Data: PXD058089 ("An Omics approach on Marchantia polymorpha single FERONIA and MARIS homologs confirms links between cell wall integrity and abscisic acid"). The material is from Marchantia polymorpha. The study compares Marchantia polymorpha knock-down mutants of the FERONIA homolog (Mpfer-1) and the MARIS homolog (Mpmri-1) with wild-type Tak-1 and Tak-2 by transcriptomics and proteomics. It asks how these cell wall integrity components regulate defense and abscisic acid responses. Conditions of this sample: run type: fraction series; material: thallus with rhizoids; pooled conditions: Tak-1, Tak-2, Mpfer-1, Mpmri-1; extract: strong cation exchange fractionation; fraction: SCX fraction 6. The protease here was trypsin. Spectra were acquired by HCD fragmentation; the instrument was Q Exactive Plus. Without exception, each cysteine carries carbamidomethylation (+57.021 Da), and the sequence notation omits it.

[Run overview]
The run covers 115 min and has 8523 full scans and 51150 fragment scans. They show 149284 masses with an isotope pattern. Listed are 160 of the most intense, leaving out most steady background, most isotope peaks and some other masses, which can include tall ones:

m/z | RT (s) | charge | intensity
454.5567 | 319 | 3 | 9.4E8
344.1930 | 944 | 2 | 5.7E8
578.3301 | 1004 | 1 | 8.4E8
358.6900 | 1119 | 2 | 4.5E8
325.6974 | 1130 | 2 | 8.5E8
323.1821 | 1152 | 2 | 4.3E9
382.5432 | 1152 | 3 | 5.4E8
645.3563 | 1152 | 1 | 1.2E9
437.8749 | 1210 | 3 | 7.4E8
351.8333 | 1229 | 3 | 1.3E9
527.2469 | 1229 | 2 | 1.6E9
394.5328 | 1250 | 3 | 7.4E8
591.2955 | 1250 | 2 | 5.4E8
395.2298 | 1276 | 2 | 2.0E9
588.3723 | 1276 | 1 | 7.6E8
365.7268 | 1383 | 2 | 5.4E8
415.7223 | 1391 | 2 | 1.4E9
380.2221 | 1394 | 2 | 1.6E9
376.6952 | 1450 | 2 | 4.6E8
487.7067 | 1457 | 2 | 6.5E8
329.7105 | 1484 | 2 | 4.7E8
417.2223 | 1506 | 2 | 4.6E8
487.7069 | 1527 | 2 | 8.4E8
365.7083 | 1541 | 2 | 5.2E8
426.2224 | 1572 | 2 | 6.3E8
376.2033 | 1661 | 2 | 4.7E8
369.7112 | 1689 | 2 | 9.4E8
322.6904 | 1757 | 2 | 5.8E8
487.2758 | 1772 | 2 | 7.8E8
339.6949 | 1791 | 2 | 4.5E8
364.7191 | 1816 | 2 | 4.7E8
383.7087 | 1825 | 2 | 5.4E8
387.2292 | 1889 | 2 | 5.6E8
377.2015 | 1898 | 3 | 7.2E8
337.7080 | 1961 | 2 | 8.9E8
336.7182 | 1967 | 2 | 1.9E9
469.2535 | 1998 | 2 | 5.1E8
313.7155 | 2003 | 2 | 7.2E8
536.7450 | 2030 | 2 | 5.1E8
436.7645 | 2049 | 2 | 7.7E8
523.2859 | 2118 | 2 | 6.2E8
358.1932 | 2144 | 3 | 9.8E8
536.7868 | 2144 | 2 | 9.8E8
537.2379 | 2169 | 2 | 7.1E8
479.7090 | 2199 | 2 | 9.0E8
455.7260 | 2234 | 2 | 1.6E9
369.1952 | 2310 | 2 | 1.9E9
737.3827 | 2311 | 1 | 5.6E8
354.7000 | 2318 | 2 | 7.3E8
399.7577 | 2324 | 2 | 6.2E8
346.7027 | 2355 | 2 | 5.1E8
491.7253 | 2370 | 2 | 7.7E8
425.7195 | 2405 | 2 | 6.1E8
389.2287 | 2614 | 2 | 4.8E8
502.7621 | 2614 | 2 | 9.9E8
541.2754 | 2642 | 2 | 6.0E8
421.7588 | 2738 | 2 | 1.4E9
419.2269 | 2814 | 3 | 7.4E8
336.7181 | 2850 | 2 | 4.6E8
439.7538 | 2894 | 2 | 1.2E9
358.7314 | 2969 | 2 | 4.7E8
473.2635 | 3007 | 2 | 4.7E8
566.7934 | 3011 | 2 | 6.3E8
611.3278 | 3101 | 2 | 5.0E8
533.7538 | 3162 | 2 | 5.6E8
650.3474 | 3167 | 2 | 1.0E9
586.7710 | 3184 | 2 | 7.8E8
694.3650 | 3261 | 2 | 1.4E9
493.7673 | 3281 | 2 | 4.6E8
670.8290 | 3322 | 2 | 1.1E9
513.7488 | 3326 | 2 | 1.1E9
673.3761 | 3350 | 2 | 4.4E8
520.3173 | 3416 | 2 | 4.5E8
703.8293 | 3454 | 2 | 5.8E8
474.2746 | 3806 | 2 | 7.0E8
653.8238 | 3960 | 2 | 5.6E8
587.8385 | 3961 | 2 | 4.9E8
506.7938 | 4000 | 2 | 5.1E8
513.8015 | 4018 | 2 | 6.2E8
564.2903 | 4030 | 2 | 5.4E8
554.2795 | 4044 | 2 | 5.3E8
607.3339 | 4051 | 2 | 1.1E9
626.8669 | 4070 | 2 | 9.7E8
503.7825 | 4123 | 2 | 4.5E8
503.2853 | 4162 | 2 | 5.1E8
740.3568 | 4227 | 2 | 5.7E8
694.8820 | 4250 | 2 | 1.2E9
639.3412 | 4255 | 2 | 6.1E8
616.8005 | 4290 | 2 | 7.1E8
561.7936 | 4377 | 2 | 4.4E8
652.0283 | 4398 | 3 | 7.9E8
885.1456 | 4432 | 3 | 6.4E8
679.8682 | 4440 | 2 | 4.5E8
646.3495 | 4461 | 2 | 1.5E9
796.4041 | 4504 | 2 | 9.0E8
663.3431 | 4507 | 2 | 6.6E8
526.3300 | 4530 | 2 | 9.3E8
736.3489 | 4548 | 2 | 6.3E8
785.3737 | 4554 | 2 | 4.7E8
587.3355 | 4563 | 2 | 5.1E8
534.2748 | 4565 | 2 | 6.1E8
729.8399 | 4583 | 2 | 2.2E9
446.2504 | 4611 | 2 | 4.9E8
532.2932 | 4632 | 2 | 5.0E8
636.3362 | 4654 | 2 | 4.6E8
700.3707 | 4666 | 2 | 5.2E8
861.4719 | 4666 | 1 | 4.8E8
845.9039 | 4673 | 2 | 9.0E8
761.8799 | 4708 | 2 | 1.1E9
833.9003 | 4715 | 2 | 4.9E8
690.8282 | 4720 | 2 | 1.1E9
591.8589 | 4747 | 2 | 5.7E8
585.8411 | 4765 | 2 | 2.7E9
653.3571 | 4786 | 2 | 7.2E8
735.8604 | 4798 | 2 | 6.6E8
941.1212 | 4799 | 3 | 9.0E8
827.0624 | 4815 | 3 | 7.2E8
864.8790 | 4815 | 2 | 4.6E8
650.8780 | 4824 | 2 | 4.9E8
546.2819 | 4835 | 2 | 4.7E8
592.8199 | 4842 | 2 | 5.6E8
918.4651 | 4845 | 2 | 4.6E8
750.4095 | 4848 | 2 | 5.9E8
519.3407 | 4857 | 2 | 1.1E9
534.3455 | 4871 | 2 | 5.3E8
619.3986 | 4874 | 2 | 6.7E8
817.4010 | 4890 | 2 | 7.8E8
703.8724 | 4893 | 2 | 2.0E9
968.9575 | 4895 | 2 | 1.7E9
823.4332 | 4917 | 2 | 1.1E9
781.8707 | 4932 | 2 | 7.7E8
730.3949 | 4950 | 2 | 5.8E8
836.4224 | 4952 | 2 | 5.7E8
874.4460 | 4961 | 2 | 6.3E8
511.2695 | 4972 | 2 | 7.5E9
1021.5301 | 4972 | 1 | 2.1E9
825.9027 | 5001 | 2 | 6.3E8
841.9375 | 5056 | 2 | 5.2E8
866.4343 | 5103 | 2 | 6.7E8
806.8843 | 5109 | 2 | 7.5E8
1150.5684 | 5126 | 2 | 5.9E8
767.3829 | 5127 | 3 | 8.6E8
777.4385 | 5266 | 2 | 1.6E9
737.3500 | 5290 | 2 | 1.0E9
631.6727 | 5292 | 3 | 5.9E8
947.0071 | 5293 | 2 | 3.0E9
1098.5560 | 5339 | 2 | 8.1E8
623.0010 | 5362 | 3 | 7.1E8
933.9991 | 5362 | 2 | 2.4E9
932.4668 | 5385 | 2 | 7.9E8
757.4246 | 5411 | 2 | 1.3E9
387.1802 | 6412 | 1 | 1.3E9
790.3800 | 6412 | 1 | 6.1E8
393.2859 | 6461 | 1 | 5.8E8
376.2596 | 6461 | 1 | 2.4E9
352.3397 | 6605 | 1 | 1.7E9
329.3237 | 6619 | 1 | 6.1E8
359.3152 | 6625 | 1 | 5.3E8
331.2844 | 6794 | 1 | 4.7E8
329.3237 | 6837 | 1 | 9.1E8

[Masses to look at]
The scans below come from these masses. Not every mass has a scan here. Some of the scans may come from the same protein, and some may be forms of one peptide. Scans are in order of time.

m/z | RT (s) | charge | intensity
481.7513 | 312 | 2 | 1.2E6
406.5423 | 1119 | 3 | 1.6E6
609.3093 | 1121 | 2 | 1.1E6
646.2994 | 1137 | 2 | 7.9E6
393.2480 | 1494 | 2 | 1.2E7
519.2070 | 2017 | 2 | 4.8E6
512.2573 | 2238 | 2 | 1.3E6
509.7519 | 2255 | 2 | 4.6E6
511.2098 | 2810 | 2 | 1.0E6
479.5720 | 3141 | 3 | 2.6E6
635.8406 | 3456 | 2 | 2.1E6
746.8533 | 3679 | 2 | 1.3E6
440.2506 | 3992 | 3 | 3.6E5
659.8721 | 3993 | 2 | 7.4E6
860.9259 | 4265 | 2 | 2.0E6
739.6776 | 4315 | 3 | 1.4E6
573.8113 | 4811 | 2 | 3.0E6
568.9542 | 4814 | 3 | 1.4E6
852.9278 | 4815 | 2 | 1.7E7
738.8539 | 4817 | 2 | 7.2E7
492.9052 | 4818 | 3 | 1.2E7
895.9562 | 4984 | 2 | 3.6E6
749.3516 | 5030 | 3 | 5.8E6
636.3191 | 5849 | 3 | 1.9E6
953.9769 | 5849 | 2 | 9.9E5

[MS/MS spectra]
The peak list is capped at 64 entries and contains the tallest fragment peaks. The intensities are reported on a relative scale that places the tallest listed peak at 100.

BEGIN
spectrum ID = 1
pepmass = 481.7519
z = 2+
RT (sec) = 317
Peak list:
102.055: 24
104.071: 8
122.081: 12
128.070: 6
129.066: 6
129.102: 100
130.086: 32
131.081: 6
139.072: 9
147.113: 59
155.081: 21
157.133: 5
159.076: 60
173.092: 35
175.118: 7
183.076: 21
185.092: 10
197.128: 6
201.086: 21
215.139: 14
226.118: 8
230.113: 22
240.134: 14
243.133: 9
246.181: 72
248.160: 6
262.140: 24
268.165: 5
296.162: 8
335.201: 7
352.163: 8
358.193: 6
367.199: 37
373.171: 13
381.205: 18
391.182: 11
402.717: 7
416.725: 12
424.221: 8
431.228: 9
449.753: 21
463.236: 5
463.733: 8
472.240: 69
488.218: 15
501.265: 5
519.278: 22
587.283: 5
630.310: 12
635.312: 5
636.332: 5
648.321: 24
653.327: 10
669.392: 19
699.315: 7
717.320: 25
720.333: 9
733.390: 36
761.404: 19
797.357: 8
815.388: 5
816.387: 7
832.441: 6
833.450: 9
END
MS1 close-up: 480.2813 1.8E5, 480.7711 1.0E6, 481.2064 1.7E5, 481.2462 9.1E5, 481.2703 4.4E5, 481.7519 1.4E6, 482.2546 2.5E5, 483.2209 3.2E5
Match: TGAPM[+15.9949]KDVK
Probability correct: 0.95
Source protein: Elongation factor Ts, mitochondrial (EFTS, A0A176VFG1)
Interpreted peaks:
mz,ion
129.102,y1-H2O
246.181,y2
159.076,b2
147.113,y1
367.199,y6++
733.390,y6
130.086,y1-NH3
717.320,b7
230.113,b3
449.753,prec-CH4SO++
669.392,y6-CH4SO
488.218,PM[+15.9949]KD internal
653.327,b7-CH4SO
431.228,y8++
226.118,GAP internal
816.387,b8
402.717,y7++
335.201,y6-CH4SO++
699.315,b7-H2O
131.081,a2
358.193,y6-H2O++
587.283,PM[+15.9949]KDV internal
636.332,y5

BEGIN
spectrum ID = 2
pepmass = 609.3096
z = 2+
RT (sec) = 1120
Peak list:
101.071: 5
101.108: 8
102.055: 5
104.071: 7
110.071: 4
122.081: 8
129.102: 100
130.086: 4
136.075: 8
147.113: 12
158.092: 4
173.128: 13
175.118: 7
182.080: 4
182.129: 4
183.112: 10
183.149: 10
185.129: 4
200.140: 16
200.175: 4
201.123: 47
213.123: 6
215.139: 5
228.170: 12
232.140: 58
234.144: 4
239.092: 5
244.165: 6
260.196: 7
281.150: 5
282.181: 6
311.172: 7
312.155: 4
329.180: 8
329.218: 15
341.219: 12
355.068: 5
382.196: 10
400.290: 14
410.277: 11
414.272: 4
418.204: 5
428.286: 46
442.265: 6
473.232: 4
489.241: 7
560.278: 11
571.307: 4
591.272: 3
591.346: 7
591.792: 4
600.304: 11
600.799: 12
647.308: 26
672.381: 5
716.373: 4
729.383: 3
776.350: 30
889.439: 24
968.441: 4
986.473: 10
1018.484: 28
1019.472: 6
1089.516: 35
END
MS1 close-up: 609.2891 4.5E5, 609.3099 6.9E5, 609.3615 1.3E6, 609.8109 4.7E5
Match: KAELESAAADGR
Probability correct: 0.99
Source protein: ABC transporter domain-containing protein (AXG93_2376s1070, A0A176VC15)
Interpreted peaks:
mz,ion
232.140,y2
1089.516,y11
776.350,y8
1018.484,y10
647.308,y7
889.439,y9
200.140,b2
600.799,prec-NH3++
560.278,y6
600.304,prec-H2O++
986.473,b10
183.112,b2-NH3
101.108,a1
329.180,b3
311.172,b3-H2O
489.241,y5
175.118,y1
442.265,b4
418.204,y4
102.055,imm(E)
414.272,a4
158.092,y1-NH3
182.129,b2-H2O
571.307,b5
312.155,b3-NH3
729.383,b7

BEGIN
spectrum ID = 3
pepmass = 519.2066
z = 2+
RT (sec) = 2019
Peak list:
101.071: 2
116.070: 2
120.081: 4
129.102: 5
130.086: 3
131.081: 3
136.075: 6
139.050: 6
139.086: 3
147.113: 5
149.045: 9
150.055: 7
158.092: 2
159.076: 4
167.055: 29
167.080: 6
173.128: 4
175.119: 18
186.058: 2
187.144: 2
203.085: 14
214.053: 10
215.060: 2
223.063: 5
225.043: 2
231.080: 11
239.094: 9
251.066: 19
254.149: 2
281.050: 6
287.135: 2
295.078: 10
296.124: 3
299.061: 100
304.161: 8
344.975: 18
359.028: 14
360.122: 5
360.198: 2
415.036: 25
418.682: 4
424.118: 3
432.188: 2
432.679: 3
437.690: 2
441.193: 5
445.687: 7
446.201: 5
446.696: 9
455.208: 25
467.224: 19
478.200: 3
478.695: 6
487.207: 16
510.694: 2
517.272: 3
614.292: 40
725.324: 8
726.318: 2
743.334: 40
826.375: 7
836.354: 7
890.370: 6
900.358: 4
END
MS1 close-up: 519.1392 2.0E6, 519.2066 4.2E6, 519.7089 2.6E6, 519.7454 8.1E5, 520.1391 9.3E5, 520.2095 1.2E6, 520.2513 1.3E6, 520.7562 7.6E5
Match: M[+15.9949]M[+15.9949]EFYER
Probability correct: 0.99
Source protein: NADH dehydrogenase [ubiquinone] iron-sulfur protein 2 (AXG93_3036s1170, A0A176W783)
Interpreted peaks:
mz,ion
743.334,y5
614.292,y4
467.224,y3
175.119,y1
487.207,prec-CH4SO++
231.080,b2-CH4SO
295.078,b2
725.324,y5-H2O
304.161,y2
445.687,y6++
826.375,y6-CH4SO
136.075,imm(Y)
890.370,y6
360.122,b3-CH4SO
120.081,imm(F)
424.118,b3
510.694,prec-NH3++
158.092,y1-NH3
287.135,y2-NH3

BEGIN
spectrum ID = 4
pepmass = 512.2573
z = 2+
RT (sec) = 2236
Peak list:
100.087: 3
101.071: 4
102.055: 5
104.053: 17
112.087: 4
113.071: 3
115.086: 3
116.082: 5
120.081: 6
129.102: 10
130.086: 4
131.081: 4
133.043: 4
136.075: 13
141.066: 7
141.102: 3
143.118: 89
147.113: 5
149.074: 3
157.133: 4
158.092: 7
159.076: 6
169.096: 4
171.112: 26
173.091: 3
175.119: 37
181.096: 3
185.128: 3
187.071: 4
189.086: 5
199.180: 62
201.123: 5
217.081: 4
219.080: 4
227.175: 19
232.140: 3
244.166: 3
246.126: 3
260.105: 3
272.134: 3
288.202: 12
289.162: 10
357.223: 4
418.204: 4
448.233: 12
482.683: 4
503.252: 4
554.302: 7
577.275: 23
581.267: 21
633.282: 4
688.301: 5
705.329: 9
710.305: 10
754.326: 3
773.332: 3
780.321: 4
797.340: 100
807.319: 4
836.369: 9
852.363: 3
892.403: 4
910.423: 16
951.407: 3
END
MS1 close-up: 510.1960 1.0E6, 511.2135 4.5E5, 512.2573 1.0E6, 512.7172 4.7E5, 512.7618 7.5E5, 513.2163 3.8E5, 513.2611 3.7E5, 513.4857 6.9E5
Match: LLSEYENR
Probability correct: 0.99
Source protein: MYND-type domain-containing protein (AXG93_1550s1150, A0A176WQ33)
Interpreted peaks:
mz,ion
797.340,y6
199.180,a2
175.119,y1
581.267,y4
227.175,b2
910.423,y7
136.075,imm(Y)
289.162,y2
710.305,y5
158.092,y1-NH3
201.123,LS internal
102.055,imm(E)
189.086,SE-CO internal
780.321,y6-NH3
418.204,y3
112.087,imm(R-NH3)
503.252,prec-H2O++
217.081,SE internal
272.134,y2-NH3

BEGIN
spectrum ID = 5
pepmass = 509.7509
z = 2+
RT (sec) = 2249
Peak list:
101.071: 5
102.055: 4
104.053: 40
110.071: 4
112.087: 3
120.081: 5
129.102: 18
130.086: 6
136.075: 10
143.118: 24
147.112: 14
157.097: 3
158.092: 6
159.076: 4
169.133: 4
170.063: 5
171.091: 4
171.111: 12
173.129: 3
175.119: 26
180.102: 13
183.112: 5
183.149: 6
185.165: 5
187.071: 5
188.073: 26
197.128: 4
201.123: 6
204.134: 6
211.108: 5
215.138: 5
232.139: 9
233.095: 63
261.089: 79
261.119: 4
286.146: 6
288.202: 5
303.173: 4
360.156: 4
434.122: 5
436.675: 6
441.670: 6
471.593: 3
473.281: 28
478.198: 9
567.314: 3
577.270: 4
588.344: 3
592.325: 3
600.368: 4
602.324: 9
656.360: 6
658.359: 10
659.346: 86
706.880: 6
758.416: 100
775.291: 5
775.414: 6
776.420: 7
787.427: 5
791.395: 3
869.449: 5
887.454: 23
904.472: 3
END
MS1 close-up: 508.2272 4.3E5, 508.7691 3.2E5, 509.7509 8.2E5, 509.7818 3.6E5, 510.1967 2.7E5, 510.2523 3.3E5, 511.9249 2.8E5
Match: MEVGEGIQR
Probability correct: 0.99
Source protein: Elongation factor Ts, mitochondrial (EFTS, A0A176VFG1)
Interpreted peaks:
mz,ion
758.416,y7
659.346,y6
261.089,b2
233.095,a2
104.053,imm(M)
473.281,y4
175.119,y1
143.118,GI-CO internal
887.454,y8
129.102,VG-CO internal
171.111,GI internal
602.324,y5
286.146,y2-NH3
158.092,y1-NH3
869.449,y8-H2O
187.071,GE internal
101.071,imm(Q)
102.055,imm(E)
159.076,GE-CO internal
360.156,b3
303.173,y2
112.087,imm(R-NH3)
157.097,VG internal

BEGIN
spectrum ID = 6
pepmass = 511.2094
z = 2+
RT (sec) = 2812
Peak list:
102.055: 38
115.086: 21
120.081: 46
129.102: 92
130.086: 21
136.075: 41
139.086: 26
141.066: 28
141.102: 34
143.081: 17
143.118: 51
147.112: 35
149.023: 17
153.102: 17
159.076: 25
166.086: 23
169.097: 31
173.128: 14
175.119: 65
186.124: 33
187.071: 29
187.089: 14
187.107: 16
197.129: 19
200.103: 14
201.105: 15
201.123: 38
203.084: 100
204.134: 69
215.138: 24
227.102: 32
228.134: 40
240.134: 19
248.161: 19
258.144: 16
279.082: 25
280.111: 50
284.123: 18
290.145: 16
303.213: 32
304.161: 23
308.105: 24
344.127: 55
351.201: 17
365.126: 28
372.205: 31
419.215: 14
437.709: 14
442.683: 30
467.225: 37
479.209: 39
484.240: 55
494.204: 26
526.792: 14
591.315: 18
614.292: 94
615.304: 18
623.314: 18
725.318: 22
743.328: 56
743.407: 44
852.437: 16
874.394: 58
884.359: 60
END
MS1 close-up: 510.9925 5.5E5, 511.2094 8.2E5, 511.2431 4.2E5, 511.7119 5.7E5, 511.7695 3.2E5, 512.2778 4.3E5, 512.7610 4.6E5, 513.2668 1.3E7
Compared with scan 3, the neutral mass is about 15.99 Da lighter. Shared peaks include that scan's y1, y2, y3, y4 and y5. Shifted by that mass: that scan's b2 to 279.082.
Match: M[+15.9949]MEFYER
Probability correct: 0.50
Runners-up: MM[+15.9949]EFYER - 0.45
Source protein: NADH dehydrogenase [ubiquinone] iron-sulfur protein 2 (AXG93_3036s1170, A0A176W783)
Interpreted peaks (best match):
mz,ion
614.292,y4
175.119,y1
743.328,y5
344.127,b3-CH4SO
120.081,imm(F)
136.075,imm(Y)
479.209,prec-CH4SO++
102.055,imm(E)
467.225,y3
279.082,b2
304.161,y2
725.318,y5-H2O

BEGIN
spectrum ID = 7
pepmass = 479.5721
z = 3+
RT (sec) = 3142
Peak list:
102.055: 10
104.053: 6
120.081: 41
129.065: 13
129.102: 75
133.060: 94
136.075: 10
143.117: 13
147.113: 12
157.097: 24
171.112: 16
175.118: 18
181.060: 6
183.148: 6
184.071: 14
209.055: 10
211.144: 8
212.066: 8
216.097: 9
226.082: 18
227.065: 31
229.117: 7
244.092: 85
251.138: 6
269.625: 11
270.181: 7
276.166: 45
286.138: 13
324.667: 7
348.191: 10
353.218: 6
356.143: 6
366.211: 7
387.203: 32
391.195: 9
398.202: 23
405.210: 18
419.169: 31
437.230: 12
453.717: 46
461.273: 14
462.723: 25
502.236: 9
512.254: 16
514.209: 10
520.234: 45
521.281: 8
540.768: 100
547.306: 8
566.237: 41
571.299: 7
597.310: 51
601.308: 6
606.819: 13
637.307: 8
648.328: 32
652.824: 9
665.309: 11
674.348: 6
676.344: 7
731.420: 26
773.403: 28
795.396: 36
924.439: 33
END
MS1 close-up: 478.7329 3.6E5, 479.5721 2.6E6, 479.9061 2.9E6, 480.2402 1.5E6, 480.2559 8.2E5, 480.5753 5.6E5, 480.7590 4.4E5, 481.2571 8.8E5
Match: DQLGVEFKDETR
Probability correct: 0.99
Source protein: ABC transporter domain-containing protein (AXG93_2376s1070, A0A176VC15)
Interpreted peaks:
mz,ion
540.768,y9++
244.092,b2
129.102,GV-CO internal
597.310,y10++
453.717,y7-H2O++
276.166,y2
520.234,y4
120.081,imm(F)
795.396,y6
924.439,y7
648.328,y5
227.065,b2-NH3
462.723,y7++
157.097,GV internal
398.202,y6++
175.118,y1
226.082,b2-H2O
405.210,y3
171.112,LG internal
512.254,y8++
143.117,LG-CO internal
286.138,GVE internal
102.055,imm(E)
216.097,a2
391.195,FKD internal
652.824,y11-NH3++
270.181,LGV internal
229.117,VE internal
324.667,y5++

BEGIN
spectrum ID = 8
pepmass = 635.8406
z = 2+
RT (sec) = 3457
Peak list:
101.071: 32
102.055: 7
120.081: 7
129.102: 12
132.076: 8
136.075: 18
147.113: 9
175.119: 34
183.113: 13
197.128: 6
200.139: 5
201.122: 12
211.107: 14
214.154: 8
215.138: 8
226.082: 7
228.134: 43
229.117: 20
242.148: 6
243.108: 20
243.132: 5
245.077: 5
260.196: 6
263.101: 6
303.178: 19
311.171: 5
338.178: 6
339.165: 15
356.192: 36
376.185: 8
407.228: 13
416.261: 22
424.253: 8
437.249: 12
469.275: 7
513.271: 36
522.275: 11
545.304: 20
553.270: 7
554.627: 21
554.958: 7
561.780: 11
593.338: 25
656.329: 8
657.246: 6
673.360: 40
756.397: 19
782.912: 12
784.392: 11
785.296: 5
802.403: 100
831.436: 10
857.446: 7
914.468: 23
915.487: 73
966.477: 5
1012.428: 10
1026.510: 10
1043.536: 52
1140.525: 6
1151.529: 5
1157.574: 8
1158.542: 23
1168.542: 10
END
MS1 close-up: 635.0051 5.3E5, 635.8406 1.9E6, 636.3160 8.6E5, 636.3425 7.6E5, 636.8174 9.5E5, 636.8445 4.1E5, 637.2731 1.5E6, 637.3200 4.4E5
Match: LNQLEQELQR
Probability correct: 0.99
Source protein: BZIP domain-containing protein (AXG93_2253s1030, A0A176VTK1)
Interpreted peaks:
mz,ion
802.403,y6
915.487,y7
1043.536,y8
228.134,b2
673.360,y5
513.271,y8-H2O++
356.192,b3
175.119,y1
101.071,imm(Q)
416.261,y3
243.108,NQ internal
545.304,y4
303.178,y2
339.165,b3-NH3
211.107,b2-NH3
784.392,y6-H2O
522.275,y8++
1026.510,y8-NH3
214.154,QL-CO internal
656.329,y5-NH3
215.138,LE-CO internal
1157.574,y9
102.055,imm(E)
469.275,b4
338.178,b3-H2O
242.148,QL internal
243.132,LE internal
200.139,a2

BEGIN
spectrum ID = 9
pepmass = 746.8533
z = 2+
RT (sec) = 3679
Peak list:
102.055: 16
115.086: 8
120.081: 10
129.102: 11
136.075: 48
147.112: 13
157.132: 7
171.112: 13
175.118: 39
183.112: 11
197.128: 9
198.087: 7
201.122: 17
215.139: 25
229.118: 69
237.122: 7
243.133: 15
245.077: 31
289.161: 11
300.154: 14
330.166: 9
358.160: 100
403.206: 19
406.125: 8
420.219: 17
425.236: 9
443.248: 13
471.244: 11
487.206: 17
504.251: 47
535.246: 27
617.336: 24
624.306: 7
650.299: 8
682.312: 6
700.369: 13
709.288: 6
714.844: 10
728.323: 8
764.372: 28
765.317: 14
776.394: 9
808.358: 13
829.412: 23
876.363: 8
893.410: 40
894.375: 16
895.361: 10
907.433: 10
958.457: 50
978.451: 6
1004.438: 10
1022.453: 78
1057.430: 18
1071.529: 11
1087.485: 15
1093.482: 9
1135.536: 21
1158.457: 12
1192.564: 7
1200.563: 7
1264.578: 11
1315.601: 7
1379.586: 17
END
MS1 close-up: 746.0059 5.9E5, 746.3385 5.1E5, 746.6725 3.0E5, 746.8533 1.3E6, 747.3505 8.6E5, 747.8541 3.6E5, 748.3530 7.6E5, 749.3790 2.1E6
Match: IDEIEEM[+15.9949]LTNNR
Probability correct: 0.99
Source protein: NADH dehydrogenase [ubiquinone] iron-sulfur protein 2 (AXG93_3036s1170, A0A176W783)
Interpreted peaks:
mz,ion
358.160,b3
1022.453,y8
229.118,b2
958.457,y8-CH4SO
504.251,y4
893.410,y7
175.118,y1
245.077,DE internal
764.372,y6
215.139,LT internal
617.336,y5
829.412,y7-CH4SO
1135.536,y9
403.206,y3
201.122,a2
102.055,imm(E)
243.133,EI internal
443.248,a4
700.369,y6-CH4SO
471.244,b4
289.161,y2
1264.578,y10
1004.438,y8-H2O
714.844,prec-CH4SO++
330.166,a3
197.128,LT-H2O internal
876.363,b7
406.125,EEM[+15.9949] internal
1315.601,y11-CH4SO

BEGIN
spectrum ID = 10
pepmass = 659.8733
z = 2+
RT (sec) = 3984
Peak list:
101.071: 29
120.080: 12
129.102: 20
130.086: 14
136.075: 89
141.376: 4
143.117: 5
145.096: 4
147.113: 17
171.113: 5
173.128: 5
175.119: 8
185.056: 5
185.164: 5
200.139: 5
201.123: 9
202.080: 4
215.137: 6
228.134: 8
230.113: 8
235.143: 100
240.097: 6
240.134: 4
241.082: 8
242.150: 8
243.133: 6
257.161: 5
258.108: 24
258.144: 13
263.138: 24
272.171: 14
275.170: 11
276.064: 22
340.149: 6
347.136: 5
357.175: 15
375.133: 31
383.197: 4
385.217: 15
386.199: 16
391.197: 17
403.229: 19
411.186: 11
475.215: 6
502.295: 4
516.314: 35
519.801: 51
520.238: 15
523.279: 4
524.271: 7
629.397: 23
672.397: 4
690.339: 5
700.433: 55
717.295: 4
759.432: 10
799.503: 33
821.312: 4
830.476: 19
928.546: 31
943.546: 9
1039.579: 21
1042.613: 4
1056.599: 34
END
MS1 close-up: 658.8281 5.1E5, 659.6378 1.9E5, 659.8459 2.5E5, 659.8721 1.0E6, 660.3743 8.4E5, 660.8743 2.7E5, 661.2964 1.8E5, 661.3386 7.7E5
Match: YVQEVALLQQK
Probability correct: 0.99
Source protein: Elongation factor Ts, mitochondrial (EFTS, A0A176VFG1)
Interpreted peaks:
mz,ion
235.143,a2
136.075,imm(Y)
700.433,y6
519.801,y9-H2O++
516.314,y4
1056.599,y9
799.503,y7
928.546,y8
101.071,imm(Q)
263.138,b2
258.108,QE internal
629.397,y5
1039.579,y9-NH3
129.102,y1-H2O
403.229,y3
147.113,y1
391.197,b3
386.199,y3-NH3
385.217,y3-H2O
520.238,b4
357.175,VQE internal
130.086,y1-NH3
258.144,y2-NH3
275.170,y2
228.134,VQ internal
230.113,QE-CO internal
242.150,LQ internal
240.097,QE-H2O internal
143.117,VA-CO internal
257.161,y2-H2O
200.139,VQ-CO internal
690.339,b6
171.113,VA internal

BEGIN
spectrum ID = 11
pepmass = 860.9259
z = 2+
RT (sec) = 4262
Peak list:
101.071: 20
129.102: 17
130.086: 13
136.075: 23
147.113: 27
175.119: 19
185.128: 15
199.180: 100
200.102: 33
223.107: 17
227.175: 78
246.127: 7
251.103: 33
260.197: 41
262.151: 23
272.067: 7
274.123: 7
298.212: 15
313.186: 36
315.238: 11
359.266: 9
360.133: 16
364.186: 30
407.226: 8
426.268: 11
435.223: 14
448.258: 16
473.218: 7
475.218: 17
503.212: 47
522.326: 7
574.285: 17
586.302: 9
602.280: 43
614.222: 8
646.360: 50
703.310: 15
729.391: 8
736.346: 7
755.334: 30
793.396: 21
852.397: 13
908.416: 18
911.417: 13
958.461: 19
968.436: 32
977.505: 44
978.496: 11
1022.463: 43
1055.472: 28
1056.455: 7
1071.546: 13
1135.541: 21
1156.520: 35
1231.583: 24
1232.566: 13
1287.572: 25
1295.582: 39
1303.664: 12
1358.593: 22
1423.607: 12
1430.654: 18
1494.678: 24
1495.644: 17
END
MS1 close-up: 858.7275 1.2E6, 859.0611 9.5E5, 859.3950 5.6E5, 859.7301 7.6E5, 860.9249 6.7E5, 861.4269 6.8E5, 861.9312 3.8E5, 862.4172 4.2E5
Match: IIAQCLNDM[+15.9949]PTGMIK
Probability correct: 0.99
Source protein: NADH dehydrogenase [ubiquinone] iron-sulfur protein 2 (AXG93_3036s1170, A0A176W783)
Interpreted peaks:
mz,ion
199.180,a2
227.175,b2
646.360,y6
1022.463,y9
260.197,y2
1295.582,y11
313.186,IAQ internal
147.113,y1
1231.583,y11-CH4SO
1494.678,y13
793.396,y7
1135.541,y10
101.071,imm(Q)
958.461,y9-CH4SO
908.416,y8
129.102,y1-H2O
360.133,AQC internal
448.258,y4
298.212,b3
703.310,y12-H2O++
1071.546,y10-CH4SO
911.417,b8-NH3
130.086,y1-NH3
852.397,prec-NH3++
426.268,b4
586.302,b5
729.391,y7-CH4SO
473.218,IAQC internal
Further peaks fit a co-eluting peptide: SYLAMTSGGVGAYSDSR, 2+, precursor 861.39. Ions: y1 175.119, b2 251.103, y2 262.151, b3 364.186, b4 435.223, y7 755.334, y10 968.436, y11 1055.472, y12 1156.520, y14 1358.593

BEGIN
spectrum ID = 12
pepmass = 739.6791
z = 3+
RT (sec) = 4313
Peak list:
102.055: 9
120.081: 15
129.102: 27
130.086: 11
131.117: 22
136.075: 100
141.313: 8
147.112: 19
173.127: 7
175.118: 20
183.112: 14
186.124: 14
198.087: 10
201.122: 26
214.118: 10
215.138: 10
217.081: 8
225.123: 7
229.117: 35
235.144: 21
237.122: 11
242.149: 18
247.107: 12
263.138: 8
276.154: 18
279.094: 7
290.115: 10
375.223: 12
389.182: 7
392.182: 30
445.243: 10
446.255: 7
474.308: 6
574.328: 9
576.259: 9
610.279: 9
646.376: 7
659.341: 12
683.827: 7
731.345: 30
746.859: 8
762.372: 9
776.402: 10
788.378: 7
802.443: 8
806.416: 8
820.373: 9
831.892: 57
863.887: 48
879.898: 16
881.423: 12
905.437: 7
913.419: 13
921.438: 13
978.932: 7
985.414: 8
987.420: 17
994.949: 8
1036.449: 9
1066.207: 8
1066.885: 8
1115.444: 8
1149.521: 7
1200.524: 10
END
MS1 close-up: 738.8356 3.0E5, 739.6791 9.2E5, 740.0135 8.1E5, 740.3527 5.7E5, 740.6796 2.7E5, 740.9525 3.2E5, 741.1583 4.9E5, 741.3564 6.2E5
Match: LDYVSM[+15.9949]M[+15.9949]AQEHAYSLAVEK
Probability correct: 0.99
Source protein: NADH dehydrogenase [ubiquinone] iron-sulfur protein 2 (AXG93_3036s1170, A0A176W783)
Interpreted peaks:
mz,ion
136.075,imm(Y)
831.892,y15-CH4SO++
863.887,y15++
229.117,b2
392.182,b3
129.102,y1-H2O
201.122,a2
147.112,y1
276.154,y2
913.419,y16++
375.223,y3
881.423,y16-CH4SO++
130.086,y1-NH3
820.373,y14++
102.055,imm(E)
994.949,y17++
746.859,y13++
446.255,y4
646.376,y6
788.378,y14-CH4SO++

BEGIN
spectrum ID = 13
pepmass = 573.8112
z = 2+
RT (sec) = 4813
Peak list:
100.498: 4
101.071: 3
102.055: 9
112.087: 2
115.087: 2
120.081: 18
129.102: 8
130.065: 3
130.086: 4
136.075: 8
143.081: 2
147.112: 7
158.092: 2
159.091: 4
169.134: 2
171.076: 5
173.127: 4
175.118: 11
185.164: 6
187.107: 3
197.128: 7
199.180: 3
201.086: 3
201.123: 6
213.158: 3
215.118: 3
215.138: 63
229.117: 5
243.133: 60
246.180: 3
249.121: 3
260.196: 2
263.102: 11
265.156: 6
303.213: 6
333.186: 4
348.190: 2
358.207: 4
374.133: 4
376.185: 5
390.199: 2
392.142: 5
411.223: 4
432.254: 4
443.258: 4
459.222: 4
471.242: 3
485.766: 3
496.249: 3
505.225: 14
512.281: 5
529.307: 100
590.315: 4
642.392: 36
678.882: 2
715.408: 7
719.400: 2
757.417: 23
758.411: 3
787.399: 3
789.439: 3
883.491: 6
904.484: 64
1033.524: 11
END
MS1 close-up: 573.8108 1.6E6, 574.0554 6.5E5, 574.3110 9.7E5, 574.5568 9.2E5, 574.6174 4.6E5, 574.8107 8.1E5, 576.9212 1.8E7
Match: LEFDIPVGTR
Probability correct: 0.99
Source protein: NADH dehydrogenase [ubiquinone] iron-sulfur protein 2 (AXG93_3036s1170, A0A176W783)
Interpreted peaks:
mz,ion
529.307,y5
904.484,y8
215.138,a2
243.133,b2
642.392,y6
757.417,y7
120.081,imm(F)
505.225,b4
1033.524,y9
175.118,y1
263.102,FD internal
102.055,imm(E)
197.128,PV internal
201.123,DI-CO internal
265.156,y5++
376.185,FDI internal
392.142,EFD internal
512.281,y5-NH3
229.117,DI internal
374.133,EFD-H2O internal
333.186,y3
432.254,y4
158.092,y1-NH3
390.199,b3
112.087,imm(R-NH3)
169.134,PV-CO internal

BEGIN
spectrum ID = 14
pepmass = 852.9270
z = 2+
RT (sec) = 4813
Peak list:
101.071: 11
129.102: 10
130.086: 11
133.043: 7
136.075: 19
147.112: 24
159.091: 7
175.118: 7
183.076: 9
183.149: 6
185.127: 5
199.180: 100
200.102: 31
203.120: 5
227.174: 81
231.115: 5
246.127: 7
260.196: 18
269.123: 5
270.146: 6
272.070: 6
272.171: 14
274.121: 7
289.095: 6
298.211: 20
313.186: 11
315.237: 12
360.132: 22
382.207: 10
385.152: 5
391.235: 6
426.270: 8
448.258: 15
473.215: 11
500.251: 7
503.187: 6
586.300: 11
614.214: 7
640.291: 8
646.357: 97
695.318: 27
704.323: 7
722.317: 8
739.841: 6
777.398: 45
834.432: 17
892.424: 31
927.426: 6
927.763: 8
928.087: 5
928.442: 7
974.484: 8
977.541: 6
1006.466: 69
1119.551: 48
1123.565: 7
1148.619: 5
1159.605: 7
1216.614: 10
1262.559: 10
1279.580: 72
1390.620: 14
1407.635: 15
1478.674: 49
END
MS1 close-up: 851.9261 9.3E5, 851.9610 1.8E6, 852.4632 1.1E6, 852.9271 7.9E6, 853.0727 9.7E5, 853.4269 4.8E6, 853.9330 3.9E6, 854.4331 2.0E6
Compared with scan 11, this peptide measures about 16.00 Da lighter. Shared peaks include scan 11's b2, b3, b4, b5, y1, y2, y4 and y6. Moved by the same mass: that scan's y7 to 777.398, y8 to 892.424, y9 to 1006.466, y10 to 1119.551, y11 to 1279.580.
Match: IIAQCLNDMPTGMIK
Probability correct: 0.99
Source protein: NADH dehydrogenase [ubiquinone] iron-sulfur protein 2 (AXG93_3036s1170, A0A176W783)
Interpreted peaks:
mz,ion
199.180,a2
646.357,y6
227.174,b2
1279.580,y11
1006.466,y9
1478.674,y13
1119.551,y10
777.398,y7
200.102,AQ internal
892.424,y8
695.318,y12-H2O++
147.112,y1
360.132,AQC internal
298.211,b3
260.196,y2
1407.635,y12
448.258,y4
1390.620,y12-NH3
313.186,IAQ internal
101.071,imm(Q)
586.300,b5
473.215,IAQC internal
130.086,y1-NH3
1262.559,y11-NH3
129.102,y1-H2O
426.270,b4
640.291,y11++
704.323,y12++
246.127,CL-CO internal
274.121,CL internal
500.251,PTGMI internal
133.043,imm(C(cam))
391.235,y3
289.095,QC internal
503.187,CLND internal
739.841,y13++
185.127,IA internal

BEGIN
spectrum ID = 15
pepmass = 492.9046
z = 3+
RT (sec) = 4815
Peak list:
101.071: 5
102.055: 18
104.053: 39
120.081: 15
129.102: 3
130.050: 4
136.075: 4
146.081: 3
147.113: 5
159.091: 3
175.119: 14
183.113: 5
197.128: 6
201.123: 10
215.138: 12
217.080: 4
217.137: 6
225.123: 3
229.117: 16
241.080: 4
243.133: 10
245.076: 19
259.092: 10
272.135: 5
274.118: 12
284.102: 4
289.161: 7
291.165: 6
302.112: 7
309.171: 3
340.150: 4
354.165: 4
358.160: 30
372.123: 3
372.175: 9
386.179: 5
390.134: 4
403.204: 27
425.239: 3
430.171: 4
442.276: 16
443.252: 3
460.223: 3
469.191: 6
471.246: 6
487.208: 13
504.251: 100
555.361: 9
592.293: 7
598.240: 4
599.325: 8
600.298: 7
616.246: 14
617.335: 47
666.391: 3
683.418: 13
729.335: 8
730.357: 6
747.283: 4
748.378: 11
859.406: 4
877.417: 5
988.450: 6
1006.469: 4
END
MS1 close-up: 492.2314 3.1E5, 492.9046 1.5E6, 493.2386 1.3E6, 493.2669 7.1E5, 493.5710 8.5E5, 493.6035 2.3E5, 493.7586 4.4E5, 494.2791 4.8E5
Against scan 9, the neutral mass is about 16.00 Da lighter. Shared peaks include scan 9's b2, b3, b4, y1, y2, y3, y4 and y5. Shifted by that mass: scan 9's y6 to 748.378, y7 to 877.417, y8 to 1006.469.
Match: IDEIEEMLTNNR
Probability correct: 0.99
Source protein: NADH dehydrogenase [ubiquinone] iron-sulfur protein 2 (AXG93_3036s1170, A0A176W783)
Interpreted peaks:
mz,ion
504.251,y4
617.335,y5
104.053,imm(M)
358.160,b3
403.204,y3
245.076,DE internal
102.055,imm(E)
229.117,b2
175.119,y1
215.138,LT internal
748.378,y6
259.092,EE internal
201.123,a2
243.133,EI internal
372.175,EIE internal
599.325,y5-H2O
729.335,b6
289.161,y2
988.450,y8-H2O
197.128,LT-H2O internal
471.246,b4
386.179,y3-NH3
272.135,y2-NH3
877.417,y7
859.406,y7-H2O
340.150,b3-H2O
241.080,EE-H2O internal
217.080,DE-CO internal
1006.469,y8
390.134,EEM internal
354.165,EIE-H2O internal
460.223,MLTN internal
309.171,y5++
372.123,EEM-H2O internal
443.252,a4
225.123,EI-H2O internal

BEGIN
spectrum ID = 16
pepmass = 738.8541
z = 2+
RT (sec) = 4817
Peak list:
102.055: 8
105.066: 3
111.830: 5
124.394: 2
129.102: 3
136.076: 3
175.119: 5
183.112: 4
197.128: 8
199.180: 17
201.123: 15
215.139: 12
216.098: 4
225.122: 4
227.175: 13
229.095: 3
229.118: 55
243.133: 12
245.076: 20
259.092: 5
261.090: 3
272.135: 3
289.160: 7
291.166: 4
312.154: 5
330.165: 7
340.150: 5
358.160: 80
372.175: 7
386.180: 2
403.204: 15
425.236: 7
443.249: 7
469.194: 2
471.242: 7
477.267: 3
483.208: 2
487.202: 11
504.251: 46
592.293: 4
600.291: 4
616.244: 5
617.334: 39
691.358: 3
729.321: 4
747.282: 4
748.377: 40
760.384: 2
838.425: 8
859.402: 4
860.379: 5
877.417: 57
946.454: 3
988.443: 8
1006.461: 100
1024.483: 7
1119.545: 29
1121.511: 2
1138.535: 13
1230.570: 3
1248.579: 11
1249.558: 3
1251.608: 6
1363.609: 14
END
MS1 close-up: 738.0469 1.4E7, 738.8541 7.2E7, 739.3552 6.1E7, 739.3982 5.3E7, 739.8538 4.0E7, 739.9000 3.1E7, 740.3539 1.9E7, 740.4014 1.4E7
Same neutral mass as scan 15, at another charge and at about the same time. Shared peaks include that scan's y1, y2, y3, y4, y5, y6, y7 and y8.
Match: IDEIEEMLTNNR
Probability correct: 0.99
Source protein: NADH dehydrogenase [ubiquinone] iron-sulfur protein 2 (AXG93_3036s1170, A0A176W783)
Interpreted peaks:
mz,ion
1006.461,y8
358.160,b3
877.417,y7
229.118,b2
504.251,y4
748.377,y6
617.334,y5
1119.545,y9
245.076,DE internal
201.123,a2
403.204,y3
1363.609,y11
215.139,LT internal
243.133,EI internal
487.202,DEIE internal
1248.579,y10
988.443,y8-H2O
102.055,imm(E)
197.128,LT-H2O internal
330.165,a3
443.249,a4
289.160,y2
471.242,b4
372.175,EIE internal
259.092,EE internal
340.150,b3-H2O
175.119,y1
216.098,TN internal
600.291,b5
225.122,EI-H2O internal
859.402,y7-H2O
729.321,b6
1230.570,y10-H2O
272.135,y2-NH3
229.095,NN internal
261.090,EM internal
386.180,y3-NH3
Further peaks fit a co-eluting peptide: LLINGEFVDSVSGK, 2+, precursor 739.40. Ions: b2 227.175, y3 291.166, y5 477.267, y6 592.293, y7 691.358, y8 838.425, y11 1138.535

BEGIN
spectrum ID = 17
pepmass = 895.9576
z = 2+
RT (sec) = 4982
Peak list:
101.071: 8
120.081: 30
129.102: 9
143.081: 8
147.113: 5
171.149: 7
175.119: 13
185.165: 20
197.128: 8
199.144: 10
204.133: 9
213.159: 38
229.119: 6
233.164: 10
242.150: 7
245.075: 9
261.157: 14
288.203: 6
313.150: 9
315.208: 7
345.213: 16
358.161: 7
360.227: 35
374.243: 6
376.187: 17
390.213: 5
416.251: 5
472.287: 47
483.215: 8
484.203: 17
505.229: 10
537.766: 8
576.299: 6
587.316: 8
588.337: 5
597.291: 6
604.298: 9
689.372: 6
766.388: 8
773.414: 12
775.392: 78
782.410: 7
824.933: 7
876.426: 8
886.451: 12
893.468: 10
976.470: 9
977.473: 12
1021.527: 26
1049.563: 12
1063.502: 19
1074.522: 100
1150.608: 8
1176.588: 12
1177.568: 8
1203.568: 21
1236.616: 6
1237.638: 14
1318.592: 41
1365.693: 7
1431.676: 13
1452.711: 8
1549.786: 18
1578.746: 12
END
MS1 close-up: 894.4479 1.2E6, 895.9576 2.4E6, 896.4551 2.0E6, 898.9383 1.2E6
Match: IVFLDEPTTGMDPVTR
Probability correct: 0.99
Source protein: ABC transporter domain-containing protein (AXG93_2376s1070, A0A176VC15)
Interpreted peaks:
mz,ion
1074.522,y10
472.287,y4
1318.592,y12
213.159,b2
360.227,b3
120.081,imm(F)
1203.568,y11
185.165,a2
376.187,FLD internal
261.157,FL internal
1431.676,y13
175.119,y1
977.473,y9
1578.746,y14
505.229,FLDE internal
233.164,FL-CO internal
245.075,DE internal
587.316,y5
876.426,y8
537.766,y10++
197.128,PV internal
358.161,LDE internal
229.119,LD internal
588.337,b5

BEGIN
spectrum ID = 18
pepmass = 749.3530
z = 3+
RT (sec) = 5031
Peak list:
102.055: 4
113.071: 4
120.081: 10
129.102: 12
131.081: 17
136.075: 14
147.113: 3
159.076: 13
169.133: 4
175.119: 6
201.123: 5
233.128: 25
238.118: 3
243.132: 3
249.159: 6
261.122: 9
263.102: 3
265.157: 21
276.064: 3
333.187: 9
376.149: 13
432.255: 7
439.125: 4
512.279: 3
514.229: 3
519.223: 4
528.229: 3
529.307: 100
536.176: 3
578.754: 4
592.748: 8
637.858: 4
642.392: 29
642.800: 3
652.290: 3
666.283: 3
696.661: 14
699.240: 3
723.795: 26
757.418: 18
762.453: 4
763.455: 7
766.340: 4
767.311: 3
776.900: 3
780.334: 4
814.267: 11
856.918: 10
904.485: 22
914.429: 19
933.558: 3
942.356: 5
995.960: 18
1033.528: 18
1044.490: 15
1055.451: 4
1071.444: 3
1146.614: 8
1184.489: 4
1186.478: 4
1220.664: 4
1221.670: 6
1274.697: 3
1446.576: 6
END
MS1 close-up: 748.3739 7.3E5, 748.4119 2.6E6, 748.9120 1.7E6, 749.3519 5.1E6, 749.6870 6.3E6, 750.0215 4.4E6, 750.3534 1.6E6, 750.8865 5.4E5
Against scan 13, the neutral mass is about 1099.43 Da heavier. Shared peaks include scan 13's y3, y4, y5, y5++, y6, y7, y8 and y9.
Match: ASPYDCYDKLEFDIPVGTR
Probability correct: 0.99
Source protein: NADH dehydrogenase [ubiquinone] iron-sulfur protein 2 (AXG93_3036s1170, A0A176W783)
Interpreted peaks:
mz,ion
529.307,y5
642.392,y6
233.128,PY-CO internal
904.485,y8
265.157,y5++
914.429,y15++
757.418,y7
995.960,y16++
1033.528,y9
131.081,a2
1044.490,y17++
696.661,y17+++
136.075,imm(Y)
159.076,b2
376.149,PYD internal
814.267,PYDCYD internal
856.918,y14++
120.081,imm(F)
261.122,PY internal
333.187,y3
1146.614,y10
432.255,y4
175.119,y1
439.125,YDC internal
637.858,y11++
102.055,imm(E)
243.132,LE internal
536.176,PYDC internal
512.279,y5-NH3
238.118,b3-H2O
276.064,DC internal
1274.697,y11
776.900,y13++
263.102,FD internal
699.240,PYDCY internal

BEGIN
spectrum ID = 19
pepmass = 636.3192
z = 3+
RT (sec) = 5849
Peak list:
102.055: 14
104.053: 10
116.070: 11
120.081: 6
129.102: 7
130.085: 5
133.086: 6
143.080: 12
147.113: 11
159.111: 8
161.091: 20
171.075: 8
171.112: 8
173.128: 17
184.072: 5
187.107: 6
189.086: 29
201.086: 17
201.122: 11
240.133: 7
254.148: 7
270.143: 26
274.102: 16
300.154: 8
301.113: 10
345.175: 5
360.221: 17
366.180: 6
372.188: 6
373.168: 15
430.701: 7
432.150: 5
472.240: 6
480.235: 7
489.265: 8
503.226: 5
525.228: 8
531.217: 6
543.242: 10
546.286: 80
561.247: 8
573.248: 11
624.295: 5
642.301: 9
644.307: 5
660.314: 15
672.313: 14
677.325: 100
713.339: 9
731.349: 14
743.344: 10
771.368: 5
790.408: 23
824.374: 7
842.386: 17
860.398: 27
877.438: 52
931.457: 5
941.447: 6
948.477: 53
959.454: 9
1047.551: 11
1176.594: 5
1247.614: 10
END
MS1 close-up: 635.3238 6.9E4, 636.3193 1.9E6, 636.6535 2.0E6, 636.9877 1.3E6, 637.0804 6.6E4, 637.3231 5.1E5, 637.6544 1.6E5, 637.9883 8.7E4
Match: STVSDAVAEVASIMGENVK
Probability correct: 0.99
Source protein: Elongation factor Ts, mitochondrial (EFTS, A0A176VFG1)
Interpreted peaks:
mz,ion
677.325,y6
546.286,y5
948.477,y9
877.438,y8
189.086,b2
860.398,b9
270.143,b3-H2O
790.408,y7
161.091,a2
173.128,TV-CO internal
360.221,y3
201.086,AE internal
842.386,b9-H2O
274.102,SDA internal
373.168,VSDA internal
660.314,b7
102.055,imm(E)
731.349,b8
147.113,y1
1047.551,y10
201.122,TV internal
104.053,imm(M)
301.113,GEN internal
1247.614,y12
543.242,b6-H2O
642.301,b7-H2O
713.339,b8-H2O
959.454,b10
300.154,VAE internal
489.265,y4
159.111,VS-CO internal
171.075,b2-H2O
561.247,b6
171.112,AV internal
129.102,y1-H2O
941.447,b10-H2O
187.107,VS internal
472.240,y4-NH3
931.457,y9-NH3
1176.594,y11
432.150,MGEN internal
130.085,y1-NH3

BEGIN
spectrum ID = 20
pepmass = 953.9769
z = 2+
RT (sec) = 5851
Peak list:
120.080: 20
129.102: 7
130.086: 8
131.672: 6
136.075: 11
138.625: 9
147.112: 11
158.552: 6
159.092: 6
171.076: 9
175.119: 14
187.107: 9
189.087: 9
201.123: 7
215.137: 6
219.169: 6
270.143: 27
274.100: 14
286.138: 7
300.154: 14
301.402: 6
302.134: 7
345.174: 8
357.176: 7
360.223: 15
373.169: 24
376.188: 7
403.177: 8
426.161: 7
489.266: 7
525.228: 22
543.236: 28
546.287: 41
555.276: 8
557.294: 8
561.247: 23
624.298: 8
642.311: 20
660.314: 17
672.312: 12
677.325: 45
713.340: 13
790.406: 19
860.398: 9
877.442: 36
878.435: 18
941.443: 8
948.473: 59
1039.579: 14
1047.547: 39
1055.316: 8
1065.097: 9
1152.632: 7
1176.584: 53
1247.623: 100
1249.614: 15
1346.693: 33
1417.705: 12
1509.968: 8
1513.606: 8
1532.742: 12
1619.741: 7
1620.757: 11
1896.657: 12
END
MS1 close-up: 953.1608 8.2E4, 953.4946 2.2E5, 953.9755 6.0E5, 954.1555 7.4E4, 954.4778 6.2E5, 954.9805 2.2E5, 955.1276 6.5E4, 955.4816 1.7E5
The same neutral mass as scan 19, at another charge and at about the same time. Recurring here: that scan's y5, y6, y7, y8, y9, y10, y11 and y12.
Match: STVSDAVAEVASIMGENVK
Probability correct: 0.99
Source protein: Elongation factor Ts, mitochondrial (EFTS, A0A176VFG1)
Interpreted peaks:
mz,ion
1247.623,y12
948.473,y9
1176.584,y11
677.325,y6
546.287,y5
1047.547,y10
877.442,y8
1346.693,y13
543.236,b6-H2O
270.143,b3-H2O
373.169,VSDA internal
561.247,b6
642.311,b7-H2O
790.406,y7
660.314,b7
360.223,y3
300.154,VAE internal
274.100,SDA internal
713.340,b8-H2O
1532.742,y15
1417.705,y14
147.112,y1
171.076,b2-H2O
187.107,VS internal
860.398,b9
189.087,b2
130.086,y1-NH3
941.443,b10-H2O
129.102,y1-H2O
302.134,VSD internal
357.176,b4-H2O
489.266,y4
201.123,TV internal
286.138,DAV internal

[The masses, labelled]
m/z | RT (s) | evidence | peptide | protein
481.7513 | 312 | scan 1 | TGAPM[+15.9949]KDVK | EFTS
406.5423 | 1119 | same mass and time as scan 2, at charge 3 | KAELESAAADGR | ABC transporter domain-containing protein (A0A176VC15)
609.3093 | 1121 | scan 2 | KAELESAAADGR | ABC transporter domain-containing protein (A0A176VC15)
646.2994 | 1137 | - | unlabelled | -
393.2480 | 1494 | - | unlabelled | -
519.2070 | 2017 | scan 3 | M[+15.9949]M[+15.9949]EFYER | NADH dehydrogenase [ubiquinone] iron-sulfur protein 2 (A0A176W783)
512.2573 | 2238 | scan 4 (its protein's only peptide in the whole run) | LLSEYENR | MYND-type domain-containing protein (A0A176WQ33) (rests on one peptide)
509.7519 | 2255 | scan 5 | MEVGEGIQR | EFTS
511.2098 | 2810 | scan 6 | M[+15.9949]MEFYER (site uncertain) | NADH dehydrogenase [ubiquinone] iron-sulfur protein 2 (A0A176W783)
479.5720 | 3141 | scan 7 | DQLGVEFKDETR | ABC transporter domain-containing protein (A0A176VC15)
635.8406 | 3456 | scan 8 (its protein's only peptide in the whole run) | LNQLEQELQR | BZIP domain-containing protein (A0A176VTK1) (rests on one peptide)
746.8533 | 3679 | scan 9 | IDEIEEM[+15.9949]LTNNR | NADH dehydrogenase [ubiquinone] iron-sulfur protein 2 (A0A176W783)
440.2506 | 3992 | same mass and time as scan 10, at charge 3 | YVQEVALLQQK | EFTS
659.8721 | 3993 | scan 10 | YVQEVALLQQK | EFTS
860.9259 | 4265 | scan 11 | IIAQCLNDM[+15.9949]PTGMIK | NADH dehydrogenase [ubiquinone] iron-sulfur protein 2 (A0A176W783)
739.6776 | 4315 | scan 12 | LDYVSM[+15.9949]M[+15.9949]AQEHAYSLAVEK | NADH dehydrogenase [ubiquinone] iron-sulfur protein 2 (A0A176W783)
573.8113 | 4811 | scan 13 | LEFDIPVGTR | NADH dehydrogenase [ubiquinone] iron-sulfur protein 2 (A0A176W783)
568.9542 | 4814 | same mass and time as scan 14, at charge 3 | IIAQCLNDMPTGMIK | NADH dehydrogenase [ubiquinone] iron-sulfur protein 2 (A0A176W783)
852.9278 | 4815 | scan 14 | IIAQCLNDMPTGMIK | NADH dehydrogenase [ubiquinone] iron-sulfur protein 2 (A0A176W783)
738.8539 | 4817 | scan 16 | IDEIEEMLTNNR | NADH dehydrogenase [ubiquinone] iron-sulfur protein 2 (A0A176W783)
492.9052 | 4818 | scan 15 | IDEIEEMLTNNR | NADH dehydrogenase [ubiquinone] iron-sulfur protein 2 (A0A176W783)
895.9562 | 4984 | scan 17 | IVFLDEPTTGMDPVTR | ABC transporter domain-containing protein (A0A176VC15)
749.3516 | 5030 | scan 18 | ASPYDCYDKLEFDIPVGTR | NADH dehydrogenase [ubiquinone] iron-sulfur protein 2 (A0A176W783)
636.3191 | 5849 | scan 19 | STVSDAVAEVASIMGENVK | EFTS
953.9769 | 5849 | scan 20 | STVSDAVAEVASIMGENVK | EFTS

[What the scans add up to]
- Scans 1, 5, 10, 19 and 20: 4 peptides of Elongation factor Ts, mitochondrial (EFTS, A0A176VFG1). These scans cover residues 55-63, 176-194, 308-318 and 350-358 of its 372 residues.
- Scans 2, 7 and 17: 3 peptides of ABC transporter domain-containing protein (AXG93_2376s1070, A0A176VC15). These scans cover residues 798-813, 909-920 and 971-982 of its 1101 residues.
- Scans 3, 6, 9, 11, 12, 13, 14, 15, 16 and 18: 6 peptides of NADH dehydrogenase [ubiquinone] iron-sulfur protein 2 (AXG93_3036s1170, A0A176W783). These scans cover residues 144-162, 215-221, 260-271, 310-328 and 348-362 of its 468 residues.